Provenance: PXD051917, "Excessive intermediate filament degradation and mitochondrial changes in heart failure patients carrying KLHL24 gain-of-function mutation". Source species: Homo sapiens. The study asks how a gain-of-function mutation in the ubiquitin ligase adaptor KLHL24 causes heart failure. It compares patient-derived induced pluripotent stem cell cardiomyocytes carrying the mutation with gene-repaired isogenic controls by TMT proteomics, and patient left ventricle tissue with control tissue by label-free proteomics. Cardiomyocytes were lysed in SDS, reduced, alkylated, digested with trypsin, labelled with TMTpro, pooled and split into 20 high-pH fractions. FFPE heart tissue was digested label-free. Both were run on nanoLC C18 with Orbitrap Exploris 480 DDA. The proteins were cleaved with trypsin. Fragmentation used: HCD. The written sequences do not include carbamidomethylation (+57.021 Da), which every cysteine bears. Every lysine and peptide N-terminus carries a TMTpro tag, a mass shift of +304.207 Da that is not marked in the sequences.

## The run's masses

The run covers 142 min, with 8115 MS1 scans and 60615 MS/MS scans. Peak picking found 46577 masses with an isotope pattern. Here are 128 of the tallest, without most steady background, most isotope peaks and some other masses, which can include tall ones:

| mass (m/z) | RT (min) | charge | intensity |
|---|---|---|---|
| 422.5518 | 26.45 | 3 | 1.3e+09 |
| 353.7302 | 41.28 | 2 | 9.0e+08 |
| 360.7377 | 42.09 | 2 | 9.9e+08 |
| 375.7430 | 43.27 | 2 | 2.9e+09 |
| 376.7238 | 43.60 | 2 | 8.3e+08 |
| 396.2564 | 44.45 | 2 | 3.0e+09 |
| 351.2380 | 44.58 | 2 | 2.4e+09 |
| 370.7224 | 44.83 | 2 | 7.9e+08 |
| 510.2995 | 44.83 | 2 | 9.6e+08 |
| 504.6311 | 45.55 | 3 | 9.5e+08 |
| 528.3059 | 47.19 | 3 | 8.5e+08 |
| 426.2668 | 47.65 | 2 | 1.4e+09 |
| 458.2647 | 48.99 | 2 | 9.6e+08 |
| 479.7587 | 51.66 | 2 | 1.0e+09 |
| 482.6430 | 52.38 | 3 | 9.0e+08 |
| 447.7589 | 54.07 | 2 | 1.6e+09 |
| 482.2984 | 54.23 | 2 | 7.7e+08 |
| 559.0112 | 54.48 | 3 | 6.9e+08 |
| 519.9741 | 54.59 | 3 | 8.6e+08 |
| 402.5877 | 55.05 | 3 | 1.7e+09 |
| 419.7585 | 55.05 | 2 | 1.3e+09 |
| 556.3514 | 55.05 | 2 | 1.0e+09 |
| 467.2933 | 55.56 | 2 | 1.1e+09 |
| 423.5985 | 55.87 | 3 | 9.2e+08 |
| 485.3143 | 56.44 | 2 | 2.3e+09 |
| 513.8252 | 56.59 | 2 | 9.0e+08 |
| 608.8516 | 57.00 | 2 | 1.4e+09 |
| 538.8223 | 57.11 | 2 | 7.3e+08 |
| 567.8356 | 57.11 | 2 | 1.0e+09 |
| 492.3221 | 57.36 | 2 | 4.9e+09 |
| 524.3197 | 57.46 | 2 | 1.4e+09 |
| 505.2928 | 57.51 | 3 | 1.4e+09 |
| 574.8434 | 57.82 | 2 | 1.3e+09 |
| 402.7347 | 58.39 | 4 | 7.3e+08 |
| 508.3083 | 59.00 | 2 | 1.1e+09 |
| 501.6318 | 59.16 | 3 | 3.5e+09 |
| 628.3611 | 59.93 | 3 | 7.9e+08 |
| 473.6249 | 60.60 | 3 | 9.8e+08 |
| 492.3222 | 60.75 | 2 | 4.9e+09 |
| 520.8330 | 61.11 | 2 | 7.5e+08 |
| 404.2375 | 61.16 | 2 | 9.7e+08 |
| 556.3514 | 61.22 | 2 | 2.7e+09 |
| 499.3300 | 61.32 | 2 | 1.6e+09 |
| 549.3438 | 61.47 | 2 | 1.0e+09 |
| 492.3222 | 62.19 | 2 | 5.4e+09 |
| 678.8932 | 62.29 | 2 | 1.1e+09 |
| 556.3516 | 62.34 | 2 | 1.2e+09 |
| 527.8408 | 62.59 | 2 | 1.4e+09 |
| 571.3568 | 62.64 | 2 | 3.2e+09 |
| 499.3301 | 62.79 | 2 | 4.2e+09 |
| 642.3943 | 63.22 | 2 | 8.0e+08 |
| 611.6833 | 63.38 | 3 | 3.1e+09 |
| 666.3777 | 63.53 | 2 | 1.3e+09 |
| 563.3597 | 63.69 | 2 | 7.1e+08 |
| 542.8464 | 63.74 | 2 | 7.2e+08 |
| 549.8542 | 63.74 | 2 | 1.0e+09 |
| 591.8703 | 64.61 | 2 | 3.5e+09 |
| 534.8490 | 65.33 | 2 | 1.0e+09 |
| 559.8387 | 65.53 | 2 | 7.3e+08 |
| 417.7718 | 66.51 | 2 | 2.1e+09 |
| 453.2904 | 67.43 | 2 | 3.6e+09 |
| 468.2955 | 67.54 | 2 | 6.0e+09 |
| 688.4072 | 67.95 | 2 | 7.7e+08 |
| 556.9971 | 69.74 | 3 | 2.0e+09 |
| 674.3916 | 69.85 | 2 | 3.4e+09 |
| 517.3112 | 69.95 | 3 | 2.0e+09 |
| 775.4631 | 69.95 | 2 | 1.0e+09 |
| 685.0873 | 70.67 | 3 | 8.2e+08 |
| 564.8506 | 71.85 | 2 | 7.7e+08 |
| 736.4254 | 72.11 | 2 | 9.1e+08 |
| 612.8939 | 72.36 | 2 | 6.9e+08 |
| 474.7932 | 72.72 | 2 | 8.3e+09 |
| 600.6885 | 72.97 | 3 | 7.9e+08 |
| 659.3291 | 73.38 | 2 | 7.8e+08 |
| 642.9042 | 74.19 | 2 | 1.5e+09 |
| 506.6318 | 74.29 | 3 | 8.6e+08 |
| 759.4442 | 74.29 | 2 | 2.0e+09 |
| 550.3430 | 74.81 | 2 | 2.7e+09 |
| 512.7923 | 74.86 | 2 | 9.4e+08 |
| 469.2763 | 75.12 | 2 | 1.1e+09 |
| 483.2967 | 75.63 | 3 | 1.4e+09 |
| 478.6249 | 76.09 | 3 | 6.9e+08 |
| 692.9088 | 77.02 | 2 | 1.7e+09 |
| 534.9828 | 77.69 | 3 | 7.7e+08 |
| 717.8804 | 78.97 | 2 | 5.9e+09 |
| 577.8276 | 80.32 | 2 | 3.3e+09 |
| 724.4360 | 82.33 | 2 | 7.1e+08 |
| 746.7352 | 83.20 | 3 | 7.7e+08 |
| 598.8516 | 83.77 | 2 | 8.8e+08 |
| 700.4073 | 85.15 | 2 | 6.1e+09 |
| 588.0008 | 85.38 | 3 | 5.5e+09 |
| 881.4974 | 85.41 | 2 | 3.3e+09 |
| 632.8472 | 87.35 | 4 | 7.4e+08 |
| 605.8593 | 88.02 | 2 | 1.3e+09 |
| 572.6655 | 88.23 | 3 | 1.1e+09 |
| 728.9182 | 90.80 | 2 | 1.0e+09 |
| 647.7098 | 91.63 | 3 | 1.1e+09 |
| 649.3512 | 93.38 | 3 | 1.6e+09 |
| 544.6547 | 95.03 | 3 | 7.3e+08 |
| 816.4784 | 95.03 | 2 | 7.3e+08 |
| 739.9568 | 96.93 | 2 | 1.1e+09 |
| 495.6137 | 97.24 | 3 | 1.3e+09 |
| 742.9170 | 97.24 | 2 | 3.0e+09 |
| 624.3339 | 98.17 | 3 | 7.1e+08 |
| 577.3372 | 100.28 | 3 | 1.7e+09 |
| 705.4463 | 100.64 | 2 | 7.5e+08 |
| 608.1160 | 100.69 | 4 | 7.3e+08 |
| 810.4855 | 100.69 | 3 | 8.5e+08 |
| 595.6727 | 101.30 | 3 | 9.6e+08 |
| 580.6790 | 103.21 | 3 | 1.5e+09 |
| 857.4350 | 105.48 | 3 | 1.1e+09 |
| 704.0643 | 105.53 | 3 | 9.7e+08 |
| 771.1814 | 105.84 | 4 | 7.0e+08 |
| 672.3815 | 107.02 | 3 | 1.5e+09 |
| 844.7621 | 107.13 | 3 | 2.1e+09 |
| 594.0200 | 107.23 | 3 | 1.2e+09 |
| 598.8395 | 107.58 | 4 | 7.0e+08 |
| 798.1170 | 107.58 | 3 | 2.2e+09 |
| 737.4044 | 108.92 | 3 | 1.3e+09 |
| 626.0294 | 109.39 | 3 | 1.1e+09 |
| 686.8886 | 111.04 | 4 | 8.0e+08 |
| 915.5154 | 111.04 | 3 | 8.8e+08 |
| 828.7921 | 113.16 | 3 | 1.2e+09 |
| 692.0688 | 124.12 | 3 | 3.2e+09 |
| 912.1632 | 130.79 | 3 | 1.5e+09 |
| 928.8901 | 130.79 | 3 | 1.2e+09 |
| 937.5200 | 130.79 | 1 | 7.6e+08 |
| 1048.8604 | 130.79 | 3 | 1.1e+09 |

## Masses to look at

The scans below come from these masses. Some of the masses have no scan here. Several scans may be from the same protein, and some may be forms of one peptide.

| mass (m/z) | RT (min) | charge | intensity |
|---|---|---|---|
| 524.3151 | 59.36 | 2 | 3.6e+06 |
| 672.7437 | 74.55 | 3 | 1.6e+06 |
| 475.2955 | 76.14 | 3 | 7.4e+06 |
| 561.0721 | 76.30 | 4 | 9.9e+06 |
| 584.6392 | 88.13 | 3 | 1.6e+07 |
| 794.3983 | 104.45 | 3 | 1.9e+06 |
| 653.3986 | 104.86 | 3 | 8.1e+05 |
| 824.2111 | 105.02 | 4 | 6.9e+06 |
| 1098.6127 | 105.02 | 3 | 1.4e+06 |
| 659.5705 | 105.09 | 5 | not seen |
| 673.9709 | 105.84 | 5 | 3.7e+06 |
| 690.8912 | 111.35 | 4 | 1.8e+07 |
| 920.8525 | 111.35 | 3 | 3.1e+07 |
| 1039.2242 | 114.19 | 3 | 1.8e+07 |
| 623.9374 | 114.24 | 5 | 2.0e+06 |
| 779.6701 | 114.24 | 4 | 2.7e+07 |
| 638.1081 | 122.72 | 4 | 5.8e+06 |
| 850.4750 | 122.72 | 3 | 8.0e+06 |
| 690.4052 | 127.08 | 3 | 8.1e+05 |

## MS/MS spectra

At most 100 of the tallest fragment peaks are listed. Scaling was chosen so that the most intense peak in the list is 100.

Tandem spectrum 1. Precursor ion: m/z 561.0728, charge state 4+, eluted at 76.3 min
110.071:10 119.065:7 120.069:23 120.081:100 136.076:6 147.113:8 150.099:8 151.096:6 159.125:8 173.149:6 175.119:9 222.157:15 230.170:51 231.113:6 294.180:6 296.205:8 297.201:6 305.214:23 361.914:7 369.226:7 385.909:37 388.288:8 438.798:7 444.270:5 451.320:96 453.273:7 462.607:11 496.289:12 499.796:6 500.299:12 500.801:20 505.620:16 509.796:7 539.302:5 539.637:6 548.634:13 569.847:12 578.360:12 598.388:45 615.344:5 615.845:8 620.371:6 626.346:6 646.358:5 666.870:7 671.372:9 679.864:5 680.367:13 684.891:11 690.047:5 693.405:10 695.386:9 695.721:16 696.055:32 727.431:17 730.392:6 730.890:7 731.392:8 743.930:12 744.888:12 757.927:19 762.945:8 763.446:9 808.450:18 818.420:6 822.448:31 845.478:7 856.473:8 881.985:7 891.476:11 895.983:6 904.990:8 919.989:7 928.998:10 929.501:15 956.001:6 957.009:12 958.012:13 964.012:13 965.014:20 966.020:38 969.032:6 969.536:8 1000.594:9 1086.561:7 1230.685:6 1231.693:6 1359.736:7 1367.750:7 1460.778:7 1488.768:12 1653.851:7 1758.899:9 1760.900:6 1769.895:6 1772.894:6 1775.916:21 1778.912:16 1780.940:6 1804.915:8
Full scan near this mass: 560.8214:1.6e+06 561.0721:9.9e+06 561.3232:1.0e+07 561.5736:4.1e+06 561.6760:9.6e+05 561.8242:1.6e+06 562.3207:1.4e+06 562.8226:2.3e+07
Putative IDs: {"KRFDTEEEFK": "high"}
Source protein: Arginine--tRNA ligase, cytoplasmic (RARS1, P54136)
Ions assigned: 120.081 immonium F, 305.214 whole tag, 385.909 b(4)+++, 438.798 b(2)-NH3++, 451.320 y(1), 462.607 b(6)+++, 505.620 b(7)+++, 548.634 b(8)+++, 569.847 b(4)-NH3++, 578.360 b(4)++, 598.388 y(2), 620.371 b(5)-NH3++, 684.891 b(6)-NH3++, 693.405 b(6)++, 727.431 y(3), 757.927 b(7)++, 822.448 b(8)++, 856.473 y(4), 895.983 b(9)++, 1086.561 y(6)

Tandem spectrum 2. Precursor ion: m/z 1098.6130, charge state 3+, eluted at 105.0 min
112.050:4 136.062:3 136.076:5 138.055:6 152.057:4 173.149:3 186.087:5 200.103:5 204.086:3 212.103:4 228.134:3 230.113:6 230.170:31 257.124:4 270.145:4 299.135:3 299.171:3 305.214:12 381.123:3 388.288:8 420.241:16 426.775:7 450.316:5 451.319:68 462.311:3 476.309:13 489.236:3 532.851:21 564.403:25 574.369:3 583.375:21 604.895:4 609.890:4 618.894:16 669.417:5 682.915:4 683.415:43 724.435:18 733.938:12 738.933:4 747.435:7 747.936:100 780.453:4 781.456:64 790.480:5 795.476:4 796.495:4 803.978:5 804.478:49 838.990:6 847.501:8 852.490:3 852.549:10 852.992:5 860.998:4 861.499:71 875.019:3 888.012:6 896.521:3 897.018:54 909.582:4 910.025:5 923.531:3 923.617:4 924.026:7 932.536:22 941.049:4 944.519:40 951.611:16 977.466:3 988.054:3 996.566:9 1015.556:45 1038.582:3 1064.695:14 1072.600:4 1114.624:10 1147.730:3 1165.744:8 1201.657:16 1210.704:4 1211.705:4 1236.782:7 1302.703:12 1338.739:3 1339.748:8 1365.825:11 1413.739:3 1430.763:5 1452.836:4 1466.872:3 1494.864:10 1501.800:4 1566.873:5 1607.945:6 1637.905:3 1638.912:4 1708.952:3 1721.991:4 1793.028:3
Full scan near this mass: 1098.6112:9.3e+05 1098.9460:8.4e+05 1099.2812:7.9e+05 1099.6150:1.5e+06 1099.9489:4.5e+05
Putative IDs: {"DKVLTAEELNAAQTSVAYGCIK": "high"}
Source protein: Arginine--tRNA ligase, cytoplasmic (RARS1, P54136)
Ions assigned: 136.076 immonium Y, 186.087 int NA, 200.103 int AQ, 212.103 int QT-H2O, 228.134 int LN, 230.113 int QT, 257.124 int NAA, 299.171 int LNA, 305.214 whole tag, 381.123 int YGC, 420.241 b(1), 426.775 b(2)++, 451.319 y(1), 476.309 b(3)++, 532.851 b(4)++, 564.403 y(2), 574.369 b(5)-H2O++, 583.375 b(5)++, 609.890 b(6)-H2O++, 618.894 b(6)++, 683.415 b(7)++, 724.435 y(3), 738.933 b(8)-H2O++, 747.936 b(8)++, 781.456 y(4), 795.476 b(9)-H2O++, 804.478 b(9)++, 852.490 b(10)-H2O++, 852.549 b(2), 852.992 b(10)-NH3++, 861.499 b(10)++, 888.012 b(11)-H2O++, 897.018 b(11)++, 923.531 b(12)-H2O++, 923.617 a(3), 924.026 b(12)-NH3++, 932.536 b(12)++, 944.519 y(5), 951.611 b(3), 988.054 b(13)-NH3++, 996.566 b(13)++, 1015.556 y(6), 1038.582 b(14)-NH3++, 1064.695 b(4), 1114.624 y(7), 1147.730 b(5)-H2O, 1165.744 b(5), 1201.657 y(8), 1236.782 b(6), 1302.703 y(9), 1365.825 b(7), 1413.739 y(10)-NH3, 1430.763 y(10), 1466.872 a(8), 1494.864 b(8), 1501.800 y(11), 1607.945 b(9), 1721.991 b(10), 1793.028 b(11)

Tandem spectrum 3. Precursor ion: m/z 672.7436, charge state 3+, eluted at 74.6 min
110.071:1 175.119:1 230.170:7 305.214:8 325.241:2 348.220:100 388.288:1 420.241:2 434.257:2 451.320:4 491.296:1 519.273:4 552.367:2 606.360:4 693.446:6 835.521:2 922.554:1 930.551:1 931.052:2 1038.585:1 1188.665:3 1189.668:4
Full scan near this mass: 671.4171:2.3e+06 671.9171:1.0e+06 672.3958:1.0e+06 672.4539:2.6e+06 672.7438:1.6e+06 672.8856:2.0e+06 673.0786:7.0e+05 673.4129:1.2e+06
Putative IDs: {"DKEISPSVTK": "fairly high"}
Source protein: RING1 and YY1-binding protein (RYBP, Q8N488)
Ions assigned: 305.214 whole tag, 420.241 b(1), 451.320 y(1), 491.296 b(3)++, 552.367 y(2), 835.521 y(5), 922.554 y(6)

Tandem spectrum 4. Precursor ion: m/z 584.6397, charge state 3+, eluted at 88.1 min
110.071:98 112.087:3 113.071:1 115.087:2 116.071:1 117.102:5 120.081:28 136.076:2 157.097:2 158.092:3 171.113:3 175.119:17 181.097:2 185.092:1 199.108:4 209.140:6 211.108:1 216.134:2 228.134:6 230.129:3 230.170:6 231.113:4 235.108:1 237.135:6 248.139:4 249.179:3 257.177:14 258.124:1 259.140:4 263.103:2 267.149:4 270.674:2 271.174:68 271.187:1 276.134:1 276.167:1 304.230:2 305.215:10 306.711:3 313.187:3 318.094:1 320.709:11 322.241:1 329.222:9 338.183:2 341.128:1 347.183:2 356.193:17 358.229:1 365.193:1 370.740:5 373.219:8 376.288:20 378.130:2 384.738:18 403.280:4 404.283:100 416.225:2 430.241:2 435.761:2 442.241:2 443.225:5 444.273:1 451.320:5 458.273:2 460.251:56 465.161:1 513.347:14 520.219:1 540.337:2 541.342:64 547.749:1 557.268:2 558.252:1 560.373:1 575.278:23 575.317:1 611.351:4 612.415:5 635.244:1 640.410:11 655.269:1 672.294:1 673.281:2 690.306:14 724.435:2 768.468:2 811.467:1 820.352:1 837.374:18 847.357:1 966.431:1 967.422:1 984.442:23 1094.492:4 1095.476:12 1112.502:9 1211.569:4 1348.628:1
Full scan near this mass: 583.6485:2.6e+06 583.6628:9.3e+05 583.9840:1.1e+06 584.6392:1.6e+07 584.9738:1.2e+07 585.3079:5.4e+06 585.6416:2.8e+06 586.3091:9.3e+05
Putative IDs: {"VHVQFFDDSPTR": "high"}
Source protein: DNA mismatch repair protein Msh6 (MSH6, P52701)
Ions assigned: 110.071 immonium H, 112.087 immonium R-NH3, 120.081 immonium F, 157.097 int SP-CO, 158.092 y(1)-NH3, 171.113 int PT-CO, 175.119 y(1), 181.097 int PT-H2O, 185.092 int SP, 199.108 int PT, 209.140 int HV-CO, 228.134 int VQ, 235.108 int FD-CO, 237.135 int HV, 248.139 int QF-CO, 259.140 y(2)-NH3, 263.103 int FD, 271.174 b(2)++, 276.134 int QF, 276.167 y(2), 305.215 whole tag, 318.094 int DDS, 320.709 b(3)++, 356.193 y(3)-NH3, 365.193 int HVQ, 373.219 y(3), 376.288 a(1), 378.130 int FDD, 384.738 b(4)++, 404.283 b(1), 442.241 y(4)-H2O, 443.225 y(4)-NH3, 458.273 b(5)++, 460.251 y(4), 465.161 int FDDS, 513.347 a(2), 541.342 b(2), 547.749 y(9)-H2O++, 557.268 y(5)-H2O, 558.252 y(5)-NH3, 575.278 y(5), 612.415 a(3), 640.410 b(3), 672.294 y(6)-H2O, 673.281 y(6)-NH3, 690.306 y(6), 768.468 b(4), 820.352 y(7)-NH3, 837.374 y(7), 966.431 y(8)-H2O, 967.422 y(8)-NH3, 984.442 y(8), 1094.492 y(9)-H2O, 1095.476 y(9)-NH3, 1112.502 y(9), 1211.569 y(10), 1348.628 y(11)

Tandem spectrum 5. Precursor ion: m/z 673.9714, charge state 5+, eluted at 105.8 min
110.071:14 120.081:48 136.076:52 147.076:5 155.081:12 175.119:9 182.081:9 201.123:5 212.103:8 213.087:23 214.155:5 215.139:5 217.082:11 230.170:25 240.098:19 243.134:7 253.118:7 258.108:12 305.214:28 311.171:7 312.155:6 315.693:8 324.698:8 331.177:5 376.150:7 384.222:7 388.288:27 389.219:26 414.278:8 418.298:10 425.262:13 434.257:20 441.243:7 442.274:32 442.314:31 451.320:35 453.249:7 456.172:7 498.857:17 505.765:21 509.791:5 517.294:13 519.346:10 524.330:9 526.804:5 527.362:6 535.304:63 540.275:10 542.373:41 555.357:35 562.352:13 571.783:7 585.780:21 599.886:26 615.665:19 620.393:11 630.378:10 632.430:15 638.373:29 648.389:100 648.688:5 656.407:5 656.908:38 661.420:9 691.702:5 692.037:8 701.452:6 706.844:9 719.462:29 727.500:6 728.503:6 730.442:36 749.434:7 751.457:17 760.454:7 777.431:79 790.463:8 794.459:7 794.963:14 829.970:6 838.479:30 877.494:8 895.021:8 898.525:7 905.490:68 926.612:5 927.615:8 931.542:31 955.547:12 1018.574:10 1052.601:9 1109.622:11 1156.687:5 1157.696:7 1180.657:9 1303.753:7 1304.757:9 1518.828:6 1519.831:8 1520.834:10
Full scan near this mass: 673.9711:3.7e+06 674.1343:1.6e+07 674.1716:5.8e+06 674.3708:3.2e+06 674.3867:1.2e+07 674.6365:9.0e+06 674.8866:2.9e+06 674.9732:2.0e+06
Putative IDs: {"HLPDNECIEKVEIAGPGFINVHLR": "high"}
Source protein: Arginine--tRNA ligase, cytoplasmic (RARS1, P54136)
Ions assigned: 110.071 immonium H, 120.081 immonium F, 175.119 y(1), 212.103 int GPG, 305.214 whole tag, 384.222 b(4)++, 414.278 a(1), 425.262 y(3), 441.243 b(5)++, 442.274 b(1), 456.172 int PDNE, 505.765 b(6)++, 524.330 y(4), 526.804 y(9)++, 527.362 a(2), 555.357 b(2), 585.780 b(7)++, 615.665 b(10)+++, 638.373 y(5), 648.688 b(11)+++, 661.420 int EKV, 691.702 b(12)+++, 692.037 b(12)+++ iso1, 706.844 b(9)++, 751.457 y(6), 790.463 int EKVE, 898.525 y(7), 955.547 y(8), 1052.601 y(9), 1109.622 y(10), 1180.657 y(11)
Probably mixed in: ETLEQLSEFNDSLKK [z=4] - 451.320 y(1), 535.304 b(2), 648.389 b(3), 777.431 b(4), 905.490 b(5), 1018.574 b(6)

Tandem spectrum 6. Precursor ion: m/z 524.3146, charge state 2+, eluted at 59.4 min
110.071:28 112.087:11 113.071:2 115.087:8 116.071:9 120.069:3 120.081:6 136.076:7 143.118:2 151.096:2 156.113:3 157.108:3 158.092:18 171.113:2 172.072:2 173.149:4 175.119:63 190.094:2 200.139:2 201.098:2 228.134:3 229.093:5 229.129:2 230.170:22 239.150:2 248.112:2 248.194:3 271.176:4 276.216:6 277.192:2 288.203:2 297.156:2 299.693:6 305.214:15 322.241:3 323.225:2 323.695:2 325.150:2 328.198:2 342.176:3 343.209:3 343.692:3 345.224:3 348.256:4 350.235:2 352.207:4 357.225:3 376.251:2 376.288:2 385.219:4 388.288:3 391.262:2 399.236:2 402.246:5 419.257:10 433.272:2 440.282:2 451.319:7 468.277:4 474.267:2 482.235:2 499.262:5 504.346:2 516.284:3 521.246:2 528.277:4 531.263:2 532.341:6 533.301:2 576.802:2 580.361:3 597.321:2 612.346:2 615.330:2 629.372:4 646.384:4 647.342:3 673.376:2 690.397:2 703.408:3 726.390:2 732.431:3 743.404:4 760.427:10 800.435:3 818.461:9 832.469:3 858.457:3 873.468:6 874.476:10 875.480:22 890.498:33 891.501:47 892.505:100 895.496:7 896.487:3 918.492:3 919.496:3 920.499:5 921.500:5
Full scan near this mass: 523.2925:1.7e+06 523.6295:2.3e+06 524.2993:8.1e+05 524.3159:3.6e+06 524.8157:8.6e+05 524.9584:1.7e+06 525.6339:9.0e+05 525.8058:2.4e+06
Putative IDs: {"NLNGGLR": "high"}
Source protein: DNA mismatch repair protein Msh6 (MSH6, P52701)
Ions assigned: 112.087 immonium R-NH3, 157.108 y(1)-H2O, 158.092 y(1)-NH3, 175.119 y(1), 228.134 int GGL, 229.093 int NGG, 271.176 y(2)-NH3, 288.203 y(2), 305.214 whole tag, 328.198 y(3)-NH3, 342.176 int LNGG, 345.224 y(3), 385.219 y(4)-NH3, 391.262 a(1), 402.246 y(4), 419.257 b(1), 499.262 y(5)-NH3, 504.346 a(2), 516.284 y(5), 532.341 b(2), 612.346 y(6)-NH3, 629.372 y(6), 646.384 b(3), 703.408 b(4), 732.431 a(5), 743.404 b(5)-NH3, 760.427 b(5)

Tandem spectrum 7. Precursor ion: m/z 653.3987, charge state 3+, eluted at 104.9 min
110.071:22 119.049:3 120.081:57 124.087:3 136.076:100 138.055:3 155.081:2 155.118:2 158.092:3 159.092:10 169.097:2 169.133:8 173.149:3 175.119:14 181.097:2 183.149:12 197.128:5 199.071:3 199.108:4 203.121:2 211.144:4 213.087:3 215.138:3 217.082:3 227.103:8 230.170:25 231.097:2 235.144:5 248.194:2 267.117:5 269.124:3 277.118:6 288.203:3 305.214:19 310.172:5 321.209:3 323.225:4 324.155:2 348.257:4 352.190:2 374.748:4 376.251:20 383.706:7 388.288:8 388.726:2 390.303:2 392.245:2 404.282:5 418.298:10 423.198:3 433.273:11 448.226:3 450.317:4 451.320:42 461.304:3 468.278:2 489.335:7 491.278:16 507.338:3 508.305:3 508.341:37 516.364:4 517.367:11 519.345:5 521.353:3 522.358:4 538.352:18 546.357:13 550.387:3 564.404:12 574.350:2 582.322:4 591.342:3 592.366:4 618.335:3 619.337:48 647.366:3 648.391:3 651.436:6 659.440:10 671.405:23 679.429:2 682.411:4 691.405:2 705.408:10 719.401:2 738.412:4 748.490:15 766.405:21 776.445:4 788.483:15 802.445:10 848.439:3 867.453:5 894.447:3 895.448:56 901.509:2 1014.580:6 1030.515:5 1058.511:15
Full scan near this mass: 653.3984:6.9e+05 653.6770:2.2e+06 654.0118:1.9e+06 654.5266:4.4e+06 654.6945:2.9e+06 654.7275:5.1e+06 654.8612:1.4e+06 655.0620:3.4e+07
Putative IDs: {"QLLEPEPVPLSK": "fairly high"}
Source protein: Oxysterol-binding protein-related protein 6 (OSBPL6, Q9BZF3)
Ions assigned: 305.214 whole tag, 374.748 y(4)++, 433.273 b(1), 451.320 y(1), 538.352 y(2), 546.357 b(2), 651.436 y(3), 659.440 b(3), 748.490 y(4), 788.483 b(4), 1014.580 b(6)
Probably mixed in: ADQFEYVMYGK [z=3] - 491.278 b(2), 508.341 y(2), 619.337 b(3), 671.405 y(3), 766.405 b(4), 802.445 y(4), 895.448 b(5), 901.509 y(5), 1058.511 b(6)

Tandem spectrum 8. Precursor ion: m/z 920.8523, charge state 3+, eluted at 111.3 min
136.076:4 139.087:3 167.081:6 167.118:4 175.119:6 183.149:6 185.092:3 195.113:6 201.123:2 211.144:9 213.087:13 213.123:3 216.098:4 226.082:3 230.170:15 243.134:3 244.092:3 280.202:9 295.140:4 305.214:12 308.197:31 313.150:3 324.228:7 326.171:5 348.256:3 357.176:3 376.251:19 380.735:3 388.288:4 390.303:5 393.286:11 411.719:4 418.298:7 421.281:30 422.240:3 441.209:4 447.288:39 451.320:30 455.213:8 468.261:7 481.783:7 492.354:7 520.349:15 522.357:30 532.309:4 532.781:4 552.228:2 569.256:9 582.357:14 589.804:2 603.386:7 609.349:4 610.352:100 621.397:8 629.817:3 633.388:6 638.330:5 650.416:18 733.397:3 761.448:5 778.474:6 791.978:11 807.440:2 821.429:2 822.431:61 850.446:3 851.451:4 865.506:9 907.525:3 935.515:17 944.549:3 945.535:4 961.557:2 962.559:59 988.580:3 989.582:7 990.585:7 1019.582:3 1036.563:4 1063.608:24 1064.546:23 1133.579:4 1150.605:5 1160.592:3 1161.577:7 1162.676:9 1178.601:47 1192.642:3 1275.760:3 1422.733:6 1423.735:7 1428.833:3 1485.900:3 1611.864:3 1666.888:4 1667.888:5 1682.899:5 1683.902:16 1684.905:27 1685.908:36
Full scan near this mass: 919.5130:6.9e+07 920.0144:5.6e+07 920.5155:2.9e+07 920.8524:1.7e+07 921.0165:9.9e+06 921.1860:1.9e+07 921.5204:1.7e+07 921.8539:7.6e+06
Putative IDs: {"AAYPDLENPPLLVTPSQQAK": "high"}
Source protein: Arginine--tRNA ligase, cytoplasmic (RARS1, P54136)
Ions assigned: 136.076 immonium Y, 167.081 int PS-H2O, 167.118 int PP-CO, 183.149 int PL-CO, 185.092 int PS, 195.113 int PP, 201.123 int VT, 211.144 int PL, 213.087 int PD, 216.098 int SQ, 226.082 int EN-H2O, 243.134 int LE, 244.092 int EN, 295.140 int PSQ-H2O, 305.214 whole tag, 308.197 int PPL, 313.150 int PSQ, 324.228 int PLL, 326.171 int PDL, 348.256 a(1), 357.176 int LEN, 376.251 b(1), 421.281 int PPLL, 422.240 int NPPL, 441.209 int PSQQ, 447.288 b(2), 451.320 y(1), 455.213 int PDLE, 481.783 y(6)++, 520.349 int PPLLV, 522.357 y(2), 532.309 y(7)++, 569.256 int PDLEN, 582.357 a(3), 610.352 b(3), 621.397 int PPLLVT, 633.388 y(3)-NH3, 650.416 y(3), 761.448 y(4)-NH3, 778.474 y(4), 791.978 y(12)++, 822.431 b(5), 865.506 y(5), 907.525 a(6), 935.515 b(6), 944.549 y(6)-H2O, 945.535 y(6)-NH3, 961.557 y(15)-NH3++, 962.559 y(6), 1063.608 y(7), 1150.605 a(8), 1160.592 b(8)-H2O, 1161.577 b(8)-NH3, 1162.676 y(8), 1178.601 b(8), 1275.760 y(9), 1485.900 y(11)

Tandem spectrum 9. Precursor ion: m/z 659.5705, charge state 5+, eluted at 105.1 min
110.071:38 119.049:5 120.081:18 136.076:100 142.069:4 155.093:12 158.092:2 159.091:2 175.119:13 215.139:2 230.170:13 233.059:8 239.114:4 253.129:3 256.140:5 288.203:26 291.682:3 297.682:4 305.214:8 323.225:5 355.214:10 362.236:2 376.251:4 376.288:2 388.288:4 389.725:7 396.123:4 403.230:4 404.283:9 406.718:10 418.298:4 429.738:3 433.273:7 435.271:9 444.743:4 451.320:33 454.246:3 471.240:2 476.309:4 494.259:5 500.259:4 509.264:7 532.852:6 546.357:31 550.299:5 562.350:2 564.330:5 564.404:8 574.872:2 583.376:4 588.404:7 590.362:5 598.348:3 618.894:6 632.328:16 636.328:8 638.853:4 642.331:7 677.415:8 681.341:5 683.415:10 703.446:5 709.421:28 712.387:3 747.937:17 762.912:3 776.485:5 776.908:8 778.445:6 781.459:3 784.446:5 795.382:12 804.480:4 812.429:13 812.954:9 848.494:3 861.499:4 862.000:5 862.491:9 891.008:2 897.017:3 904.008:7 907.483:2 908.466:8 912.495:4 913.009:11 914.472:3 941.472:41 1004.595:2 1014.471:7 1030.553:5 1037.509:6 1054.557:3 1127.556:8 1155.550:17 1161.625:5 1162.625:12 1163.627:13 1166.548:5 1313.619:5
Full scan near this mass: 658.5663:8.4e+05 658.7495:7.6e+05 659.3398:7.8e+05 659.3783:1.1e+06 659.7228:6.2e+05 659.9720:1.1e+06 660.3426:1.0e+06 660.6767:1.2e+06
Same neutral mass as scan 2, at another charge and at about the same time. Shared peaks include scan 2's b(7)++, b(8)++, b(9)++, b(10)++, b(11)++, y(1), y(2) and y(4).
Putative IDs: {"DKVLTAEELNAAQTSVAYGCIK": "high"}
Source protein: Arginine--tRNA ligase, cytoplasmic (RARS1, P54136)
Ions assigned: 136.076 immonium Y, 305.214 whole tag, 451.320 y(1), 476.309 b(3)++, 532.852 b(4)++, 564.404 y(2), 583.376 b(5)++, 618.894 b(6)++, 683.415 b(7)++, 747.937 b(8)++, 781.459 y(4), 804.480 b(9)++, 861.499 b(10)++, 862.000 b(10)++ iso1, 897.017 b(11)++

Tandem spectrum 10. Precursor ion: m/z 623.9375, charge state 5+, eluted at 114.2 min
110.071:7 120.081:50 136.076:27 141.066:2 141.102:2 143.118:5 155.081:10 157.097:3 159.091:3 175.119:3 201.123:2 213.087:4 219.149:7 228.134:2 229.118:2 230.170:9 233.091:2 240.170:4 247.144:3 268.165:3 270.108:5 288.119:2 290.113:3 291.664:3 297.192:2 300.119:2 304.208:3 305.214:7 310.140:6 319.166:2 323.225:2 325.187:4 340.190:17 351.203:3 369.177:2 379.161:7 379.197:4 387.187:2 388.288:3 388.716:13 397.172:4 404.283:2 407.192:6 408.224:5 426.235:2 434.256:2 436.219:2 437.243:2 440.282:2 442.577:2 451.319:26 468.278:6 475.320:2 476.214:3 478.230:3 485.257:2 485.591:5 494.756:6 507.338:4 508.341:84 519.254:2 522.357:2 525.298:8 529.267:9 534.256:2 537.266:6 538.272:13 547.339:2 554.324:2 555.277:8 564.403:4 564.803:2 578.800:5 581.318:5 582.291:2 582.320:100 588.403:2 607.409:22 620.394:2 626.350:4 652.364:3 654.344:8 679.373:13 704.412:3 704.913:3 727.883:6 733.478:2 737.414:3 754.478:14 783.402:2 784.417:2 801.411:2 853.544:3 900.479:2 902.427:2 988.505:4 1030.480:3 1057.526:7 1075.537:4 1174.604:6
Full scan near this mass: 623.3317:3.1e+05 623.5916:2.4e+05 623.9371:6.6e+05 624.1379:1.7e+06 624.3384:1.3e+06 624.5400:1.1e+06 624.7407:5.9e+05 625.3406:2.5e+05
Putative IDs: {"YGGPPPDSVYSGVQPGIGTEVFVGK": "high"}
Source protein: Heterogeneous nuclear ribonucleoprotein R (HNRNPR, O43390)
Ions assigned: 120.081 immonium F, 136.076 immonium Y, 155.081 int GP, 157.097 int GV, 201.123 int EV-CO, 213.087 int PD, 219.149 int VF-CO, 228.134 int VQ, 229.118 int EV, 247.144 int VF, 268.165 int PGI, 270.108 int GTE-H2O, 288.119 int GTE, 300.119 int PDS, 304.208 y(3)++, 305.214 whole tag, 310.140 int PPD, 325.187 int VQP, 387.187 int GTEV, 397.172 int PPDS, 407.192 int PPPD, 426.235 int PGIGT, 440.282 a(1), 451.319 y(1), 468.278 b(1), 508.341 y(2), 525.298 b(2), 554.324 a(3), 555.277 int PGIGTE, 582.320 b(3), 607.409 y(3), 679.373 b(4), 704.412 y(11)++, 704.913 y(11)++ iso1, 754.478 y(4), 853.544 y(5), 988.505 b(7), 1057.526 b(8)-H2O, 1075.537 b(8), 1174.604 b(9)

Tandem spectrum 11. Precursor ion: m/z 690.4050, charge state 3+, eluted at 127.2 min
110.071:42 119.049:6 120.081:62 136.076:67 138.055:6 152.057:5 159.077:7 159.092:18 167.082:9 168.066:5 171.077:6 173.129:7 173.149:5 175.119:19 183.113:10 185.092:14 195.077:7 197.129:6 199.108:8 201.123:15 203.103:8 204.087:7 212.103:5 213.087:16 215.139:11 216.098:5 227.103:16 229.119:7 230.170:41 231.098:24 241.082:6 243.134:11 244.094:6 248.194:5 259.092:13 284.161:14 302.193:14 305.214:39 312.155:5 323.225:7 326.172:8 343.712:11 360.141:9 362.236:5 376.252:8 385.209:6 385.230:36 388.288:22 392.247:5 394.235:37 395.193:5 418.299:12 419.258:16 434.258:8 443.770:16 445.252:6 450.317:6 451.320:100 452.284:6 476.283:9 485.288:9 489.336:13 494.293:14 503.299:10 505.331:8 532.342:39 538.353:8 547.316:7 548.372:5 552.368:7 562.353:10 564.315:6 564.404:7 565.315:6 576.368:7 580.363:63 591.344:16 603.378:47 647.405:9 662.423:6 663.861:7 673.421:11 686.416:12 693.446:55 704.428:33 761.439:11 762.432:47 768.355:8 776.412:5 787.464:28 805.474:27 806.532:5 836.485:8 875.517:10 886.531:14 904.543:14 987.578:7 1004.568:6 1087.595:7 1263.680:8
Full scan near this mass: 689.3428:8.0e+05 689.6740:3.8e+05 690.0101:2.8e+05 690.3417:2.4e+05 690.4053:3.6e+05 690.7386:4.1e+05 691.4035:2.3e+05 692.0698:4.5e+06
Putative IDs: {"NLATTVTEEILEK": "high"}
Source protein: Heterogeneous nuclear ribonucleoprotein R (HNRNPR, O43390)
Ions assigned: 305.214 whole tag, 360.141 int TEE, 419.258 b(1), 451.320 y(1), 532.342 b(2), 562.353 y(2)-H2O, 580.363 y(2), 603.378 b(3), 686.416 b(4)-H2O, 693.446 y(3), 704.428 b(4), 787.464 b(5)-H2O, 805.474 b(5), 806.532 y(4), 886.531 b(6)-H2O, 904.543 b(6), 987.578 b(7)-H2O, 1263.680 b(9)

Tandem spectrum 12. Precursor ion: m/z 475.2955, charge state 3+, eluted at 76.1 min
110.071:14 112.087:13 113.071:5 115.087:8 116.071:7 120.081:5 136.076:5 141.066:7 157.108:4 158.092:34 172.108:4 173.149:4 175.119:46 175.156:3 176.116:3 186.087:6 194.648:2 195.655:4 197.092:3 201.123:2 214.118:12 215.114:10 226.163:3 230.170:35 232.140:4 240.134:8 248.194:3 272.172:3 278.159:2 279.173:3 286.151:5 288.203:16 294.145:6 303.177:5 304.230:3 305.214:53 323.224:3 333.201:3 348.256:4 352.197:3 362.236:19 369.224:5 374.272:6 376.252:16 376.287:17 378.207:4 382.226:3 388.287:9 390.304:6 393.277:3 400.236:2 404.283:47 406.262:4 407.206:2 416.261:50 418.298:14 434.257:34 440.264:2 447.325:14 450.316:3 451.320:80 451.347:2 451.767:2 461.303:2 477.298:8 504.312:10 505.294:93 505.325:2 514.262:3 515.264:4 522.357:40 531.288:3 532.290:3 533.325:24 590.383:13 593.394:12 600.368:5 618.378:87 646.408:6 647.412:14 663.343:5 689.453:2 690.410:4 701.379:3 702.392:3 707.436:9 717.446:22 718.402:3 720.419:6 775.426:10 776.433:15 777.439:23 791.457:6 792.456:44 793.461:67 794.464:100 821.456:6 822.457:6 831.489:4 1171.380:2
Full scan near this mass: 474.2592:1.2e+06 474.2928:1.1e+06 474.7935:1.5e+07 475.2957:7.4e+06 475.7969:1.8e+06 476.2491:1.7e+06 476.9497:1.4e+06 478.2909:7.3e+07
Putative IDs: {"EAIVNAAK": "high"}
Source protein: Copine-5 (CPNE5, Q9HCH3)
Ions assigned: 226.163 y(1)++, 305.214 whole tag, 406.262 a(1), 434.257 b(1), 451.320 y(1), 477.298 a(2), 505.294 b(2), 505.325 y(2)-NH3, 522.357 y(2), 590.383 a(3), 593.394 y(3), 600.368 b(3)-H2O, 618.378 b(3), 689.453 a(4), 690.410 y(4)-NH3, 707.436 y(4), 717.446 b(4), 831.489 b(5)

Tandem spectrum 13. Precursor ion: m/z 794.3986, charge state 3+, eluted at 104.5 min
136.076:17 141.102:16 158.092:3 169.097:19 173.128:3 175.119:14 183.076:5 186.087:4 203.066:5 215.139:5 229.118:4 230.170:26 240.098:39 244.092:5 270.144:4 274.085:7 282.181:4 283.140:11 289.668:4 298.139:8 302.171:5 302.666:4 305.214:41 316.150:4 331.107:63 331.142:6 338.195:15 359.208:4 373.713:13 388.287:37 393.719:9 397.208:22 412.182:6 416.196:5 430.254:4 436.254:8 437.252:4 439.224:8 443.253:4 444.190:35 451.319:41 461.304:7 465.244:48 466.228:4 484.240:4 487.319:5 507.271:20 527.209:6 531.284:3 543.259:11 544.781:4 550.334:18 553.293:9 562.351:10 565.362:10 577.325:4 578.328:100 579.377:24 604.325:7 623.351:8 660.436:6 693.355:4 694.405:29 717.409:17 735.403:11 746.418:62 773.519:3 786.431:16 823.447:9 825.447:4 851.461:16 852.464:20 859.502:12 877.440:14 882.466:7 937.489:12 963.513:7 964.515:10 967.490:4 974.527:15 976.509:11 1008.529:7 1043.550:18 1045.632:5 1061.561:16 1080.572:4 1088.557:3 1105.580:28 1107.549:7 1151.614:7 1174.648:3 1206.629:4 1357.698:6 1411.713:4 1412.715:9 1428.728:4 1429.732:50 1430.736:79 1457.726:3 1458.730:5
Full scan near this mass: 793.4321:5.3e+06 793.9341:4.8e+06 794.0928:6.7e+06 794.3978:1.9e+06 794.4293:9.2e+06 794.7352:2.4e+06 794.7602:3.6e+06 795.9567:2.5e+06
Putative IDs: {"SDPLCVMYTQGMENK": "fairly high"}
Source protein: Copine-5 (CPNE5, Q9HCH3)
Ions assigned: 136.076 immonium Y, 305.214 whole tag, 451.319 y(1), 507.271 b(2), 565.362 y(2), 604.325 b(3), 694.405 y(3), 717.409 b(4), 825.447 y(4), 877.440 b(5), 882.466 y(5), 976.509 b(6), 1107.549 b(7)
Probably mixed in: MALDVEIATYR [z=2] - 175.119 y(1), 623.351 y(5), 735.403 b(4), 851.461 y(7), 963.513 b(6)

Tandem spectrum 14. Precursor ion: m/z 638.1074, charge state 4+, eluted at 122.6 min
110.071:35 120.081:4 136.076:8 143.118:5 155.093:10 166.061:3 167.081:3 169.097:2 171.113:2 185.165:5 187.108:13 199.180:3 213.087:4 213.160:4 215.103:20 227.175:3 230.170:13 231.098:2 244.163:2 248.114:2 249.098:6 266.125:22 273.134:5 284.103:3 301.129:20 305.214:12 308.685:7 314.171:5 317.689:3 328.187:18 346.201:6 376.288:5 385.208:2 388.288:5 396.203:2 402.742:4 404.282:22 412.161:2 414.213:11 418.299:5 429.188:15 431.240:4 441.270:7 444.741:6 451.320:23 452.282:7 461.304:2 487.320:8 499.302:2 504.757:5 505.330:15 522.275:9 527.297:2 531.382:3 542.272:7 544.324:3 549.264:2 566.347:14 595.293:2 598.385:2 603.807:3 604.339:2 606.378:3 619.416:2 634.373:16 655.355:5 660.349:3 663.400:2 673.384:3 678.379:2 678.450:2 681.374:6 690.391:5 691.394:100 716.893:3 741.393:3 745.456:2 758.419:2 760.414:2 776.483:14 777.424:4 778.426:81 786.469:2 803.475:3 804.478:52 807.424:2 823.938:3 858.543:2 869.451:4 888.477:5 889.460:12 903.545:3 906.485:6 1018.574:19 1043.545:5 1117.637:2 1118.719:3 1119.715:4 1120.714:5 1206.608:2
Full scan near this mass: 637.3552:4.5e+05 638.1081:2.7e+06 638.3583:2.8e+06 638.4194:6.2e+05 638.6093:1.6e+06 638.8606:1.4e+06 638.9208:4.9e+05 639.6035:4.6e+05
Putative IDs: {"VTEGLVDVILYHQPDDK": "high"}
Source protein: Heterogeneous nuclear ribonucleoprotein R (HNRNPR, O43390)
Ions assigned: 110.071 immonium H, 136.076 immonium Y, 143.118 int GL-CO, 171.113 int GL, 185.165 int LV-CO, 187.108 int VD-CO, 199.180 int IL-CO, 213.087 int PD, 213.160 int LV, 215.103 int VD, 227.175 int IL, 231.098 int TE, 266.125 int HQ, 273.134 int YH-CO, 301.129 int YH, 305.214 whole tag, 314.171 int VDV, 328.187 int LVD, 376.288 a(1), 385.208 int GLVD, 404.282 b(1), 414.213 int LYH, 429.188 int YHQ, 441.270 int DVIL, 444.741 y(5)-H2O++, 451.320 y(1), 487.320 b(2)-H2O, 505.330 b(2), 522.275 y(6)++, 527.297 int ILYH, 542.272 int LYHQ, 566.347 y(2), 595.293 y(7)-NH3++, 603.807 y(7)++, 606.378 a(3), 634.373 b(3), 660.349 y(8)++, 663.400 a(4), 673.384 b(4)-H2O, 681.374 y(3), 691.394 b(4), 716.893 y(9)++, 760.414 y(4)-H2O, 776.483 a(5), 778.426 y(4), 786.469 b(5)-H2O, 804.478 b(5), 823.938 y(11)++, 888.477 y(5)-H2O, 889.460 y(5)-NH3, 903.545 b(6), 906.485 y(5), 1018.574 b(7), 1043.545 y(6), 1117.637 b(8), 1206.608 y(7)

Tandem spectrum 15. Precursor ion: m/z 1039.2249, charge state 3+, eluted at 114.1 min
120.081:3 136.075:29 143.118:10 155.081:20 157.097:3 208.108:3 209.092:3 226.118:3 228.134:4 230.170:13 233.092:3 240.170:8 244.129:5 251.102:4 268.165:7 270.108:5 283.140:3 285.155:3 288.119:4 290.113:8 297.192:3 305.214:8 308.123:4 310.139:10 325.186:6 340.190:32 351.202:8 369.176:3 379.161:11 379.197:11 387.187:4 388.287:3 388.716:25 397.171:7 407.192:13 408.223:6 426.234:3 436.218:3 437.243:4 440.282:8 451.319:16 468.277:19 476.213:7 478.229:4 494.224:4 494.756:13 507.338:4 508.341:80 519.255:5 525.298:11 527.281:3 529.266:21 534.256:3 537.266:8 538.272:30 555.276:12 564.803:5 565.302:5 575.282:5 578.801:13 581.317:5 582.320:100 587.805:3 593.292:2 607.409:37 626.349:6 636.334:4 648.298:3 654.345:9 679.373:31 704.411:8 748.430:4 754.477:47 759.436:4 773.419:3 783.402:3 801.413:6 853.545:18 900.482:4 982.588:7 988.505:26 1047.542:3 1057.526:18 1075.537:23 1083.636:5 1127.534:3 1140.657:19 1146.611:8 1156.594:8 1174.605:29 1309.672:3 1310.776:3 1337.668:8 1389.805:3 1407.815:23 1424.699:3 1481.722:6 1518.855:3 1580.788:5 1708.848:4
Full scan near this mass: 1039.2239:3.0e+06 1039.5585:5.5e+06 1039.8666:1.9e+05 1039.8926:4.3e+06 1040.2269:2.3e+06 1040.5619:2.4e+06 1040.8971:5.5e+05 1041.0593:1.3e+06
Same neutral mass as scan 10, at another charge and at about the same time. Shared peaks include that scan's b(8), b(9), y(1), y(2), y(3), y(4), y(5) and y(11)++.
Putative IDs: {"YGGPPPDSVYSGVQPGIGTEVFVGK": "high"}
Source protein: Heterogeneous nuclear ribonucleoprotein R (HNRNPR, O43390)
Ions assigned: 120.081 immonium F, 136.075 immonium Y, 155.081 int GP, 157.097 int GV, 226.118 int QP, 228.134 int VQ, 233.092 int YS-H2O, 244.129 int SGV, 251.102 int YS, 268.165 int PGI, 270.108 int GTE-H2O, 283.140 int QPG, 285.155 int GVQ, 288.119 int GTE, 290.113 int YSG-H2O, 305.214 whole tag, 308.123 int YSG, 310.139 int PPD, 325.186 int VQP, 387.187 int GTEV, 397.171 int PPDS, 407.192 int PPPD, 426.234 int PGIGT, 440.282 a(1), 451.319 y(1), 468.277 b(1), 494.224 int PPPDS, 508.341 y(2), 525.298 b(2), 555.276 int PGIGTE, 582.320 b(3), 593.292 int PPPDSV, 607.409 y(3), 679.373 b(4), 704.411 y(11)++, 754.477 y(4), 759.436 y(12)-H2O++, 853.545 y(5), 982.588 y(6), 988.505 b(7), 1047.542 a(8), 1057.526 b(8)-H2O, 1075.537 b(8), 1083.636 y(7), 1140.657 y(8), 1146.611 a(9), 1156.594 b(9)-H2O, 1174.605 b(9), 1309.672 a(10), 1337.668 b(10), 1389.805 y(11)-H2O, 1407.815 y(11), 1424.699 b(11), 1481.722 b(12), 1518.855 y(12)-NH3, 1580.788 b(13), 1708.848 b(14)

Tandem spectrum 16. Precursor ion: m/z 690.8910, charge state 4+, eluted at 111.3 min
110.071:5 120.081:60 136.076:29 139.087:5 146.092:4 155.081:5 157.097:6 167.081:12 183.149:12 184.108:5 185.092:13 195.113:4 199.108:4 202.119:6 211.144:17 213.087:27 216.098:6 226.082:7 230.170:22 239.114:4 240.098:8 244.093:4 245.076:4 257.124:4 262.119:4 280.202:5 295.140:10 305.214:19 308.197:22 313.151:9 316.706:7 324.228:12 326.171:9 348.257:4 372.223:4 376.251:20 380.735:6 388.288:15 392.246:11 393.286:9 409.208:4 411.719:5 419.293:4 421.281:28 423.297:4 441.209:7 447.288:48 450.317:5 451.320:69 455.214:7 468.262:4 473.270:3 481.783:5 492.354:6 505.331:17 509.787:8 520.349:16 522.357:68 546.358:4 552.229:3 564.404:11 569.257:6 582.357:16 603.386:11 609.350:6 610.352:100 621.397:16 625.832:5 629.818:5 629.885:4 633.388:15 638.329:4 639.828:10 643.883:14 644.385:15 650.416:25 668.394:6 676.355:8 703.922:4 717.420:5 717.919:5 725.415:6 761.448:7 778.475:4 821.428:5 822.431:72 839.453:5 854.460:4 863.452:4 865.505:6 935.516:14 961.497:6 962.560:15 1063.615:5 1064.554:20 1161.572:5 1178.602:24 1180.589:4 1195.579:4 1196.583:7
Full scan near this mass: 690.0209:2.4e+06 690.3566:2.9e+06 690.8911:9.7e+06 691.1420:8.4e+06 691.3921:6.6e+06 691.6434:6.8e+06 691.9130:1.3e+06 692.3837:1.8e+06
Same neutral mass as scan 8, in a different charge state and at about the same time. Shared peaks include scan 8's y(1), y(2), y(3), y(4), y(5), y(6), y(6)++ and y(7).
Putative IDs: {"AAYPDLENPPLLVTPSQQAK": "high"}
Source protein: Arginine--tRNA ligase, cytoplasmic (RARS1, P54136)
Ions assigned: 136.076 immonium Y, 157.097 int PS-CO, 167.081 int PS-H2O, 183.149 int PL-CO, 185.092 int PS, 195.113 int PP, 199.108 int TP, 211.144 int PL, 213.087 int PD, 216.098 int SQ, 226.082 int EN-H2O, 244.093 int EN, 257.124 int QQ, 295.140 int PSQ-H2O, 305.214 whole tag, 308.197 int PPL, 313.151 int PSQ, 324.228 int PLL, 326.171 int PDL, 348.257 a(1), 376.251 b(1), 419.293 a(2), 421.281 int PPLL, 423.297 int PLLV, 441.209 int PSQQ, 447.288 b(2), 451.320 y(1), 455.214 int PDLE, 473.270 y(6)-NH3++, 481.783 y(6)++, 505.331 y(2)-NH3, 520.349 int PPLLV, 522.357 y(2), 569.257 int PDLEN, 582.357 a(3), 610.352 b(3), 621.397 int PPLLVT, 633.388 y(3)-NH3, 650.416 y(3), 761.448 y(4)-NH3, 778.475 y(4), 822.431 b(5), 865.505 y(5), 935.516 b(6), 962.560 y(6), 1063.615 y(7), 1064.554 b(7), 1161.572 b(8)-NH3, 1178.602 b(8)

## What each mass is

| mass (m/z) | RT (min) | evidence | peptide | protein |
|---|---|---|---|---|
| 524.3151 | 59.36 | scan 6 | NLNGGLR | MSH6 |
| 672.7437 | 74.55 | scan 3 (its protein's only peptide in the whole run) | DKEISPSVTK | RYBP (rests on one peptide) |
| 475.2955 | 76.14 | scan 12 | EAIVNAAK | CPNE5 |
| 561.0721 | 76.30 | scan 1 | KRFDTEEEFK | RARS1 |
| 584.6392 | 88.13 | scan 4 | VHVQFFDDSPTR | MSH6 |
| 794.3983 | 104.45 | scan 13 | SDPLCVMYTQGMENK | CPNE5 |
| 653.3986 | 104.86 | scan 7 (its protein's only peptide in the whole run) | QLLEPEPVPLSK | OSBPL6 (rests on one peptide) |
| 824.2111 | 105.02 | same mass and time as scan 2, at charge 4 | DKVLTAEELNAAQTSVAYGCIK | RARS1 |
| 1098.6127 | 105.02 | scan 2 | DKVLTAEELNAAQTSVAYGCIK | RARS1 |
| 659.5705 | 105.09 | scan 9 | DKVLTAEELNAAQTSVAYGCIK | RARS1 |
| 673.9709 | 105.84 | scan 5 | HLPDNECIEKVEIAGPGFINVHLR | RARS1 |
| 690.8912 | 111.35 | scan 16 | AAYPDLENPPLLVTPSQQAK | RARS1 |
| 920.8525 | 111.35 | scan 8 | AAYPDLENPPLLVTPSQQAK | RARS1 |
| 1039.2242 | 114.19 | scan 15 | YGGPPPDSVYSGVQPGIGTEVFVGK | HNRNPR |
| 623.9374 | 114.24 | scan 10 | YGGPPPDSVYSGVQPGIGTEVFVGK | HNRNPR |
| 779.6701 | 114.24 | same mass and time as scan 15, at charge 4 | YGGPPPDSVYSGVQPGIGTEVFVGK | HNRNPR |
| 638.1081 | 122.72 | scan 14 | VTEGLVDVILYHQPDDK | HNRNPR |
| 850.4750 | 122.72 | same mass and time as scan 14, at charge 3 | VTEGLVDVILYHQPDDK | HNRNPR |
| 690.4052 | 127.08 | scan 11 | NLATTVTEEILEK | HNRNPR |

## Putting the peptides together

- Scans 1, 2, 5, 8, 9 and 16: 4 peptides of Arginine--tRNA ligase, cytoplasmic (RARS1, P54136). These scans cover residues 90-109, 144-167, 278-287 and 483-504 of its 660 residues.
- Scans 4 and 6: 2 peptides of DNA mismatch repair protein Msh6 (MSH6, P52701). These scans cover residues 71-77 and 129-140 of its 1360 residues.
- Scans 10, 11, 14 and 15: 3 peptides of Heterogeneous nuclear ribonucleoprotein R (HNRNPR, O43390). These scans cover residues 147-171, 269-285 and 347-359 of its 633 residues.
- Scans 12 and 13: 2 peptides of Copine-5 (CPNE5, Q9HCH3). These scans cover residues 43-57 and 473-480 of its 593 residues.